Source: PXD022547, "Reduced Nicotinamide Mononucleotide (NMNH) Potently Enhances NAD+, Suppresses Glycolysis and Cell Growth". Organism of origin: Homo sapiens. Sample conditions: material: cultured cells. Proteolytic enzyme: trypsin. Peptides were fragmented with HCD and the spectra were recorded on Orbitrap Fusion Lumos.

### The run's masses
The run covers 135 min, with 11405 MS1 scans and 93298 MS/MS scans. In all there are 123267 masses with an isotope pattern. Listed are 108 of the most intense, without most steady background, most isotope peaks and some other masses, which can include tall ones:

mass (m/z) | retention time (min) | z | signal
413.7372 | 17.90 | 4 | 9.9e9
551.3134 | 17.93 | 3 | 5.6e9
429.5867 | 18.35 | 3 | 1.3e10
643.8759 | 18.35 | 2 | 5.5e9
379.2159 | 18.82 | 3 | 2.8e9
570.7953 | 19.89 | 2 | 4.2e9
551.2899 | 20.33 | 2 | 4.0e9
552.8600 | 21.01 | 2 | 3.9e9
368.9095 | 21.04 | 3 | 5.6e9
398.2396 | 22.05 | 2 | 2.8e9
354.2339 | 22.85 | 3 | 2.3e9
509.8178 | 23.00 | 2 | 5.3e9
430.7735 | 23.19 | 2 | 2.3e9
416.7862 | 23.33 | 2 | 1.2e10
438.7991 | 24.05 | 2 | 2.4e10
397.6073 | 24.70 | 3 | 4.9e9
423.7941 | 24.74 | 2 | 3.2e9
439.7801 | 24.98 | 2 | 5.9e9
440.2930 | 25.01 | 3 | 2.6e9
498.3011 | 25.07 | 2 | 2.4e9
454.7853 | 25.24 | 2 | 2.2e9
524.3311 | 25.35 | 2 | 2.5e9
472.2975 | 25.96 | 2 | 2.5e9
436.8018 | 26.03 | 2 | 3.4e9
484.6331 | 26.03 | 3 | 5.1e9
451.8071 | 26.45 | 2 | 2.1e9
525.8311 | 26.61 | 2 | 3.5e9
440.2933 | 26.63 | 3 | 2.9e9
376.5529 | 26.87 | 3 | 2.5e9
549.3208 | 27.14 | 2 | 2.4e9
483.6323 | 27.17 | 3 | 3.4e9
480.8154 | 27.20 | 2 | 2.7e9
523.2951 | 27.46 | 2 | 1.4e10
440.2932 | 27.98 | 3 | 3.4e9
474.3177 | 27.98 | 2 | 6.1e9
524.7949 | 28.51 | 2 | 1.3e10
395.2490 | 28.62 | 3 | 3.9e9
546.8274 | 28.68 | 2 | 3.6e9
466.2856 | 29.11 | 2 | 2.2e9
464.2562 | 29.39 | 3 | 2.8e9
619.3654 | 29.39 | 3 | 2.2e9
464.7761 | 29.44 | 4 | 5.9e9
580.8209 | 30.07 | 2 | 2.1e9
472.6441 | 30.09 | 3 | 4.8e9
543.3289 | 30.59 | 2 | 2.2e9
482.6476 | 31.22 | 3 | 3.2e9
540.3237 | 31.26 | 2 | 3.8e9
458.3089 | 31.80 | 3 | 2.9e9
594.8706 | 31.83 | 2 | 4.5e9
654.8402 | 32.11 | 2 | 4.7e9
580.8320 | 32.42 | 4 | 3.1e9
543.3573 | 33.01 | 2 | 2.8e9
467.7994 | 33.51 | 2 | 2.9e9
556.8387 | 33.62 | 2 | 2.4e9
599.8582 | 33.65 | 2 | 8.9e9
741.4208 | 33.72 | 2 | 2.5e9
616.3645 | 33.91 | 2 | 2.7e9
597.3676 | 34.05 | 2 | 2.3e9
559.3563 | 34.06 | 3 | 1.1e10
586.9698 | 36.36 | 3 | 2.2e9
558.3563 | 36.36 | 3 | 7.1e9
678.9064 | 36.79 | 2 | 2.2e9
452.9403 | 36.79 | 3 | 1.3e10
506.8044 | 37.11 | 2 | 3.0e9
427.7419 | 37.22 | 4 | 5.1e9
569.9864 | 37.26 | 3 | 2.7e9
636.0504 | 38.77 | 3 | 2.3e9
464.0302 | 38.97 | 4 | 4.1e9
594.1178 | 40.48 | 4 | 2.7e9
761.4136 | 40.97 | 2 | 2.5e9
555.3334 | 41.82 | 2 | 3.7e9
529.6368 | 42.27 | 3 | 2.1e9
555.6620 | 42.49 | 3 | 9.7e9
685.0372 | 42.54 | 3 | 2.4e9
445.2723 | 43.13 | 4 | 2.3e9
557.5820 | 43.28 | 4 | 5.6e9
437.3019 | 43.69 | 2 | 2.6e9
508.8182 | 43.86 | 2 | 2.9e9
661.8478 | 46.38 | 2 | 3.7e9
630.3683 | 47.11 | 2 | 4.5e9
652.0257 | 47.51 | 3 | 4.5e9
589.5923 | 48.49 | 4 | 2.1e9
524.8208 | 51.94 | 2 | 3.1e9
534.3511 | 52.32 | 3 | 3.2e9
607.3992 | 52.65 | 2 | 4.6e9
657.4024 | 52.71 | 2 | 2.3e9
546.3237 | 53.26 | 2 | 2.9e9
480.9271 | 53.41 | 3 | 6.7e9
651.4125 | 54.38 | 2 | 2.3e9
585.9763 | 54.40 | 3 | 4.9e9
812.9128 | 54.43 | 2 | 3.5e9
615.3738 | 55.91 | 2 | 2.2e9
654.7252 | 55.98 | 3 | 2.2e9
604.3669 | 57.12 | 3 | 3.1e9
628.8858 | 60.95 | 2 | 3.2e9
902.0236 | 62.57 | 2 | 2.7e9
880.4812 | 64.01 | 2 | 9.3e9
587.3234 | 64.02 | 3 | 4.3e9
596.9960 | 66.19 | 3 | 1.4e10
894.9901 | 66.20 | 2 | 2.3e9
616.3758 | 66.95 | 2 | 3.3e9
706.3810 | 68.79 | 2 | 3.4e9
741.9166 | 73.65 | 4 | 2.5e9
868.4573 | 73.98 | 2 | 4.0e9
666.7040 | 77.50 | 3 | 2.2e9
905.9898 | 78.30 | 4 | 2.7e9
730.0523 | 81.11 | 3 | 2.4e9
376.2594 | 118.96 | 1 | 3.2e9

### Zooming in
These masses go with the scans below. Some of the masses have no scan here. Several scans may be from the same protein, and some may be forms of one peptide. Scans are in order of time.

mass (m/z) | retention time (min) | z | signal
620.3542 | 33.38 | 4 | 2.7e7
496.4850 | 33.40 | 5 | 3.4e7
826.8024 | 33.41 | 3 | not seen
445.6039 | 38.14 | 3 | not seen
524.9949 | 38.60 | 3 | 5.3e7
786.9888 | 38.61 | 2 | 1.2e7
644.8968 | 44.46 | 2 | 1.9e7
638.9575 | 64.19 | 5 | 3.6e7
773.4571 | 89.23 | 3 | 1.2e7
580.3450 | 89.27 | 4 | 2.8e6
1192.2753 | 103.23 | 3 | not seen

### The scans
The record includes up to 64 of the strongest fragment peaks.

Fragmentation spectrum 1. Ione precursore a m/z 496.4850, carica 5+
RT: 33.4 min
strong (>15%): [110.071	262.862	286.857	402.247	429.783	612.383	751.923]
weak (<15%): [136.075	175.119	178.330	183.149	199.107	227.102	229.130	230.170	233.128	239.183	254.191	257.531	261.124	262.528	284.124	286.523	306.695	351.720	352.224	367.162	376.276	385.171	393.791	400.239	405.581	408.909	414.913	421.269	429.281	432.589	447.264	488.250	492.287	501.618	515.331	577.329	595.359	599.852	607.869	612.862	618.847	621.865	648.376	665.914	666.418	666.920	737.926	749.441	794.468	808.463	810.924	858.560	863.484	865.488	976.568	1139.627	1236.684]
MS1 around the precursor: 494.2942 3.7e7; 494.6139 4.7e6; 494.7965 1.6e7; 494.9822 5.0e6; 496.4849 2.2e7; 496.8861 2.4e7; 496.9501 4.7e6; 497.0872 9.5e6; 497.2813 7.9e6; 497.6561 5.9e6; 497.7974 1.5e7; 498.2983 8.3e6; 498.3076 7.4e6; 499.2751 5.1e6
Peptide: [TMT6plex]-RK[TMT6plex]DPEGTPYINHPIGVAR
Assignment confidence: firm, 99%
What each peak is: 175.119 [y1], 402.247 [y4], 515.331 [y5], 612.383 [y6], 306.695 [y6++], 749.441 [y7], 863.484 [y8], 976.568 [y9], 1139.627 [y10], 1236.684 [y11], 618.847 [y11++], 810.924 [y15++], 858.560 [b3], 429.783 [b3++], 286.857 [b3+++], 621.865 [b7++], 414.913 [b7+++], 447.264 [b8+++], 751.923 [b9++], 501.618 [b9+++], 808.463 [b10++], 865.488 [b11++], 577.329 [b11+++], 229.130 [y2-NH3], 595.359 [y6-NH3], 421.269 [b3-NH3++], 612.862 [b7-H2O++], 199.107 [TP internal], 227.102 [PE internal], 233.128 [PY-CO internal], 261.124 [PY internal], 284.124 [PEG internal], 385.171 [PEGT internal], 488.250 [PYIN internal], 110.071 [imm. H], 136.075 [imm. Y], 230.170 [intact tag]

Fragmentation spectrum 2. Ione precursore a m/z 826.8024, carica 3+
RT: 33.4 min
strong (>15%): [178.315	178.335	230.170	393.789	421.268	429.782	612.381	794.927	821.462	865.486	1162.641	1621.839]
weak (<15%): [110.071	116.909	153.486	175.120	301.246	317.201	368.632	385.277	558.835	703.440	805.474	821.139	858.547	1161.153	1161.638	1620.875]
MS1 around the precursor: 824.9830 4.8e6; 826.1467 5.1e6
Same neutral mass as scan 1, at another charge and at about the same time. Recurring here: scan 1's b3, b3++, b11++, y1 and y6.
Peptide: [TMT6plex]-RK[TMT6plex]DPEGTPYINHPIGVAR
Assignment confidence: tentative, 60%
What each peak is: 175.120 [y1], 612.381 [y6], 1620.875 [y15], 858.547 [b3], 429.782 [b3++], 865.486 [b11++], 421.268 [b3-NH3++], 821.139 [prec-NH3+++], 110.071 [imm. H], 230.170 [intact tag]

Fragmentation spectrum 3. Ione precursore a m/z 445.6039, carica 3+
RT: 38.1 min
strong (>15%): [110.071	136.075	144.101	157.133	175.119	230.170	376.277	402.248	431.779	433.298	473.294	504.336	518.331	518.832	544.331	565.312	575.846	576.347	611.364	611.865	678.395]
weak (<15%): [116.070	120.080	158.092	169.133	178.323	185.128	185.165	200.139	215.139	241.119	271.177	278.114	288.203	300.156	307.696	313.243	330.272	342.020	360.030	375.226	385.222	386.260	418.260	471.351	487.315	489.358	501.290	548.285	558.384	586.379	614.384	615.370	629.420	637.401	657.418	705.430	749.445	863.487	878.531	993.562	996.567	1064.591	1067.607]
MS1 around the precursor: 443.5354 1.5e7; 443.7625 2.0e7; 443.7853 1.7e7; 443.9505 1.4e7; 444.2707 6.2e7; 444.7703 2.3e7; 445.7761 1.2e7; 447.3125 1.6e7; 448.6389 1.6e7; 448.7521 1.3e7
Peptide: LADK[TMT6plex]LYNLR
Assignment confidence: firm, 99%
What each peak is: 175.119 [y1], 288.203 [y2], 402.248 [y3], 565.312 [y4], 678.395 [y5], 518.331 [y6++], 575.846 [y7++], 611.364 [y8++], 185.128 [b2], 300.156 [b3], 657.418 [b4], 158.092 [y1-NH3], 271.177 [y2-NH3], 385.222 [y3-NH3], 548.285 [y4-NH3], 157.133 [a2], 629.420 [a4], 544.331 [ADK[TMT6plex] internal], 586.379 [DK[TMT6plex]L internal], 749.445 [DK[TMT6plex]LY internal], 136.075 [imm. Y], 230.170 [intact tag], 518.832 [y6++ isotope], 611.865 [y8++ isotope]

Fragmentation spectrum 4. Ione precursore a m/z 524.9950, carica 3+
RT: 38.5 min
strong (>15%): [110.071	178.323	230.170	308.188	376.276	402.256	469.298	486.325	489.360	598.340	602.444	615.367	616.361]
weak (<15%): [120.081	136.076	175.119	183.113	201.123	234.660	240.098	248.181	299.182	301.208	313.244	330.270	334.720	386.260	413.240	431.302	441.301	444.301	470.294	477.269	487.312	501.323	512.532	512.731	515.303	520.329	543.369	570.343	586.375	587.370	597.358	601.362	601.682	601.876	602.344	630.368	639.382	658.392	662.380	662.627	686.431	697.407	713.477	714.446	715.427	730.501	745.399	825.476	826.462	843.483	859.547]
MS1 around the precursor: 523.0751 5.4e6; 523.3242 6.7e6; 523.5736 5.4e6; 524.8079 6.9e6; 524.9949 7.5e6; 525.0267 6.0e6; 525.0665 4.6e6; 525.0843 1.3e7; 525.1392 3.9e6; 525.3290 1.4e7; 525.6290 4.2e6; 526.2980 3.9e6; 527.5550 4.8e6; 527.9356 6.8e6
Peptide: QK[TMT6plex]EVEQLIK[TMT6plex]
Assignment confidence: firm, 99%
What each peak is: 376.276 [y1], 489.360 [y2], 602.444 [y3], 730.501 [y4], 859.547 [y5], 486.325 [b2], 615.367 [b3], 308.188 [b3++], 843.483 [b5], 713.477 [y4-NH3], 469.298 [b2-NH3], 234.660 [b2-H2O++], 597.358 [b3-H2O], 598.340 [b3-NH3], 299.182 [b3-H2O++], 697.407 [b4-NH3], 825.476 [b5-H2O], 413.240 [b5-H2O++], 477.269 [b6-H2O++], 587.370 [a3], 487.312 [K[TMT6plex]E internal], 586.375 [K[TMT6plex]EV internal], 230.170 [intact tag]

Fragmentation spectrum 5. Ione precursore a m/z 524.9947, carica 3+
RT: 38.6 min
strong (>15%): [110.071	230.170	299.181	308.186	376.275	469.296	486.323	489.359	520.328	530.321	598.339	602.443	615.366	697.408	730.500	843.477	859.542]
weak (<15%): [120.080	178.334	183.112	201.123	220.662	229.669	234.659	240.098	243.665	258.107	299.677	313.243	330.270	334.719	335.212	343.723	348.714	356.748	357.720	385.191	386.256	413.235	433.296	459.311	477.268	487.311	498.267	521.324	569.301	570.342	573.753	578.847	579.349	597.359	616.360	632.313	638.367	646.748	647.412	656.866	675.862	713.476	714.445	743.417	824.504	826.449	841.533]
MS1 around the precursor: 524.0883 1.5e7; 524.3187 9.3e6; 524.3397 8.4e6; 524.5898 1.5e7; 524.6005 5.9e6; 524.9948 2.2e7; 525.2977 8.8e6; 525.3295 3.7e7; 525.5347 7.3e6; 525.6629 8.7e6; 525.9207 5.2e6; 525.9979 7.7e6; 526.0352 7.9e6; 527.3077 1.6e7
The same precursor as scan 4 and at about the same time. The peaks in common include that scan's b3, b3++, b5, y1, y2, y3, y4 and y5.
Peptide: QK[TMT6plex]EVEQLIK[TMT6plex]
Assignment confidence: firm, 99%
What each peak is: 376.275 [y1], 489.359 [y2], 602.443 [y3], 730.500 [y4], 859.542 [y5], 486.323 [b2], 243.665 [b2++], 615.366 [b3], 308.186 [b3++], 357.720 [b4++], 843.477 [b5], 713.476 [y4-NH3], 841.533 [y5-H2O], 469.296 [b2-NH3], 234.659 [b2-H2O++], 597.359 [b3-H2O], 598.339 [b3-NH3], 299.181 [b3-H2O++], 299.677 [b3-NH3++], 697.408 [b4-NH3], 348.714 [b4-H2O++], 826.449 [b5-NH3], 413.235 [b5-H2O++], 477.268 [b6-H2O++], 240.098 [EQ-H2O internal], 258.107 [EQ internal], 459.311 [K[TMT6plex]E-CO internal], 487.311 [K[TMT6plex]E internal], 230.170 [intact tag]

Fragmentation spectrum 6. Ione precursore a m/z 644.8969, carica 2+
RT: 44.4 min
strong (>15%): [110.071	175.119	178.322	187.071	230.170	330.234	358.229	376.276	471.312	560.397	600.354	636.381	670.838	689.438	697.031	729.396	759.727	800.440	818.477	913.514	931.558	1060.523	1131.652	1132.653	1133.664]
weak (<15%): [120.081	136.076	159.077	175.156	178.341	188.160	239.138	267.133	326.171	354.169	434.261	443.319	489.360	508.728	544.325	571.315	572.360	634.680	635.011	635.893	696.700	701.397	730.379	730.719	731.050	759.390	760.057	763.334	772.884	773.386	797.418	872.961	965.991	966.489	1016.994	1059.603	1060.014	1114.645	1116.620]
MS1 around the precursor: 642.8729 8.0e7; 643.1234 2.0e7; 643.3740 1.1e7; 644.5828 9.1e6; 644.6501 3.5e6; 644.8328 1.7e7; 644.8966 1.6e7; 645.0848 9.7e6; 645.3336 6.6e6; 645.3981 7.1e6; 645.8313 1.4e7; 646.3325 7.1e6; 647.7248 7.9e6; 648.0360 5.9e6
Peptide: [TMT6plex]-QLEEALK[TMT6plex]
Assignment confidence: firm, 99%
What each peak is: 376.276 [y1], 489.360 [y2], 560.397 [y3], 689.438 [y4], 818.477 [y5], 931.558 [y6], 358.229 [b1], 471.312 [b2], 600.354 [b3], 729.396 [b4], 800.440 [b5], 913.514 [b6], 330.234 [a1], 443.319 [a2], 572.360 [a3], 701.397 [a4], 635.893 [prec-H2O++], 636.381 [prec-NH3++], 230.170 [intact tag]

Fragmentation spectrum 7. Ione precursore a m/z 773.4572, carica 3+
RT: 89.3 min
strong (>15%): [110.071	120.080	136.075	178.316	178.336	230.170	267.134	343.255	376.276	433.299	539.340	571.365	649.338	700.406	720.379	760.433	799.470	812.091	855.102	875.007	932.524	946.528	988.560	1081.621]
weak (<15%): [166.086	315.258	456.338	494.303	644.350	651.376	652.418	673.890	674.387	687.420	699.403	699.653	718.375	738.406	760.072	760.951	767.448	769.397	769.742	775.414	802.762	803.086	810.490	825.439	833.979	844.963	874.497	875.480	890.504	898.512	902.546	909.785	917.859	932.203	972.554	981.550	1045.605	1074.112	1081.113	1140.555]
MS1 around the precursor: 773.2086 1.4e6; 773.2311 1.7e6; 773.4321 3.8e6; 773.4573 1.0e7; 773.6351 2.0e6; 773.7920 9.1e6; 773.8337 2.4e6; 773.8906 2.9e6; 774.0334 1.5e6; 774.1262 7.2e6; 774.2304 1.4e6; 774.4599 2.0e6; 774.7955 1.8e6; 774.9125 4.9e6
Peptide: [TMT6plex]-LLDEVFFSEK[TMT6plex]IYK[TMT6plex]
Assignment confidence: firm, 99%
What each peak is: 376.276 [y1], 539.340 [y2], 652.418 [y3], 874.497 [y10++], 988.560 [y12++], 343.255 [b1], 456.338 [b2], 571.365 [b3], 700.406 [b4], 799.470 [b5], 946.528 [b6], 833.979 [b10++], 890.504 [b11++], 315.258 [a1], 767.448 [prec-H2O+++], 687.420 [SEK[TMT6plex]I internal], 120.080 [imm. F], 136.075 [imm. Y], 230.170 [intact tag], 875.007 [y10++ isotope]

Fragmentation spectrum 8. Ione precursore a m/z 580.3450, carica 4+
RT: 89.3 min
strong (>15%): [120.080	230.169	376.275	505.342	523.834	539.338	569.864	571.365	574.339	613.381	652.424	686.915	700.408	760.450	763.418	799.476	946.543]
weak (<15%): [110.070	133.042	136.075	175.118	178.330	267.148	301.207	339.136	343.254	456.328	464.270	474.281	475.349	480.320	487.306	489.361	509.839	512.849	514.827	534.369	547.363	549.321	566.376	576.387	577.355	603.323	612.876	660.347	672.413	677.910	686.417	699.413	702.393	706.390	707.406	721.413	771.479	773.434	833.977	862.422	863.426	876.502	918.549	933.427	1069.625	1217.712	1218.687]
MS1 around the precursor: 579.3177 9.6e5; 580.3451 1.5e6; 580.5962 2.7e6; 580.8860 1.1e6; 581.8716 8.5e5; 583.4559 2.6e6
The same neutral mass as scan 7, in a different charge state and at about the same time. Recurring here: scan 7's b3, b4, b5, b6, b10++, y1, y2 and y3.
Peptide: [TMT6plex]-LLDEVFFSEK[TMT6plex]IYK[TMT6plex]
Assignment confidence: firm, 99%
What each peak is: 376.275 [y1], 539.338 [y2], 652.424 [y3], 505.342 [y4++], 569.864 [y5++], 613.381 [y6++], 686.915 [y7++], 760.450 [y8++], 343.254 [b1], 571.365 [b3], 700.408 [b4], 799.476 [b5], 946.543 [b6], 833.977 [b10++], 677.910 [y7-H2O++], 672.413 [a4], 771.479 [a5], 918.549 [a6], 487.306 [EK[TMT6plex] internal], 574.339 [SEK[TMT6plex] internal], 721.413 [FSEK[TMT6plex] internal], 120.080 [imm. F], 136.075 [imm. Y], 230.169 [intact tag]

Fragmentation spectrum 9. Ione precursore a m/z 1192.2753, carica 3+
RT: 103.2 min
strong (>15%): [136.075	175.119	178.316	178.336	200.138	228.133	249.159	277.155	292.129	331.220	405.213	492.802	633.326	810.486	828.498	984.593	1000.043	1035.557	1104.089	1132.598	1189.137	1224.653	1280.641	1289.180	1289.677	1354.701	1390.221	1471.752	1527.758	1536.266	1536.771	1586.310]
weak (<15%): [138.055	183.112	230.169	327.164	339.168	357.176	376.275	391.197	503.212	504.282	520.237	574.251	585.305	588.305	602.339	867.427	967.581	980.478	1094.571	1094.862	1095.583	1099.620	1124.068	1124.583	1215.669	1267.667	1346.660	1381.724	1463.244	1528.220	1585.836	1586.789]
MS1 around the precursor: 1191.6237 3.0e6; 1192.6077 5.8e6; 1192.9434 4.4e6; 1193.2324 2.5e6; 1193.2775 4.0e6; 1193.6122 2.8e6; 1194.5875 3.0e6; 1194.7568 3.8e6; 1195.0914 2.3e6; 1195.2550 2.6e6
Peptide: LYQVEYAMEAIGHAGTC[Carbamidomethyl]LGILANDGVLLAAERR
Assignment confidence: firm, 99%
What each peak is: 175.119 [y1], 331.220 [y2], 602.339 [y5], 828.498 [y7], 984.593 [y9], 492.802 [y9++], 1099.620 [y10], 1000.043 [y19++], 1035.557 [y20++], 1104.089 [y21++], 1132.598 [y22++], 1189.137 [y23++], 1224.653 [y24++], 1289.180 [y25++], 1354.701 [y26++], 1390.221 [y27++], 1471.752 [y28++], 1536.266 [y29++], 277.155 [b2], 405.213 [b3], 504.282 [b4], 633.326 [b5], 867.427 [b7], 585.305 [y5-NH3], 810.486 [y7-H2O], 1267.667 [y12-NH3], 1095.583 [y21-NH3++], 1463.244 [y28-NH3++], 1527.758 [y29-NH3++], 249.159 [a2], 200.138 [QV-CO internal], 228.133 [QV internal], 292.129 [YQ internal], 339.168 [QVE-H2O internal], 357.176 [QVE internal], 391.197 [YQV internal], 520.237 [YQVE internal], 136.075 [imm. Y], 1289.677 [y25++ isotope], 1536.771 [y29++ isotope]

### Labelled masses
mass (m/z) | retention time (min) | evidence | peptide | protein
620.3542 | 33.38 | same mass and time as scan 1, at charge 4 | [TMT6plex]-RK[TMT6plex]DPEGTPYINHPIGVAR | HDDC3
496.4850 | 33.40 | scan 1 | [TMT6plex]-RK[TMT6plex]DPEGTPYINHPIGVAR | HDDC3
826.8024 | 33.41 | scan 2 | [TMT6plex]-RK[TMT6plex]DPEGTPYINHPIGVAR (uncertain) | HDDC3, if the peptide is right
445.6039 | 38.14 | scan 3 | LADK[TMT6plex]LYNLR | HDDC3
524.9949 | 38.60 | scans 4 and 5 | QK[TMT6plex]EVEQLIK[TMT6plex] | PSMA4
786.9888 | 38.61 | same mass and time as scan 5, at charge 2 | QK[TMT6plex]EVEQLIK[TMT6plex] | PSMA4
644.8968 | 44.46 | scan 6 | [TMT6plex]-QLEEALK[TMT6plex] | HDDC3 (or a close relative)
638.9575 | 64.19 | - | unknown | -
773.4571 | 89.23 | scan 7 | [TMT6plex]-LLDEVFFSEK[TMT6plex]IYK[TMT6plex] | PSMA4
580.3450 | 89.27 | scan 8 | [TMT6plex]-LLDEVFFSEK[TMT6plex]IYK[TMT6plex] | PSMA4
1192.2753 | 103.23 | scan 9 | LYQVEYAMEAIGHAGTC[Carbamidomethyl]LGILANDGVLLAAERR | PSMA4

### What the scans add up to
- Scans 1, 3 and 6: 3 peptides of Guanosine-3',5'-bis(diphosphate) 3'-pyrophosphohydrolase MESH1 (HDDC3, Q8N4P3). These scans cover residues 24-41, 120-128 and 163-169 of its 179 residues. 1 of the peptides could also come from a close relative. Scan 2 may belong here too.
- Scans 4, 5, 7, 8 and 9: 3 peptides of Proteasome subunit alpha type-4 (PSMA4, P25789). These scans cover residues 18-50, 55-67 and 230-238 of its 261 residues.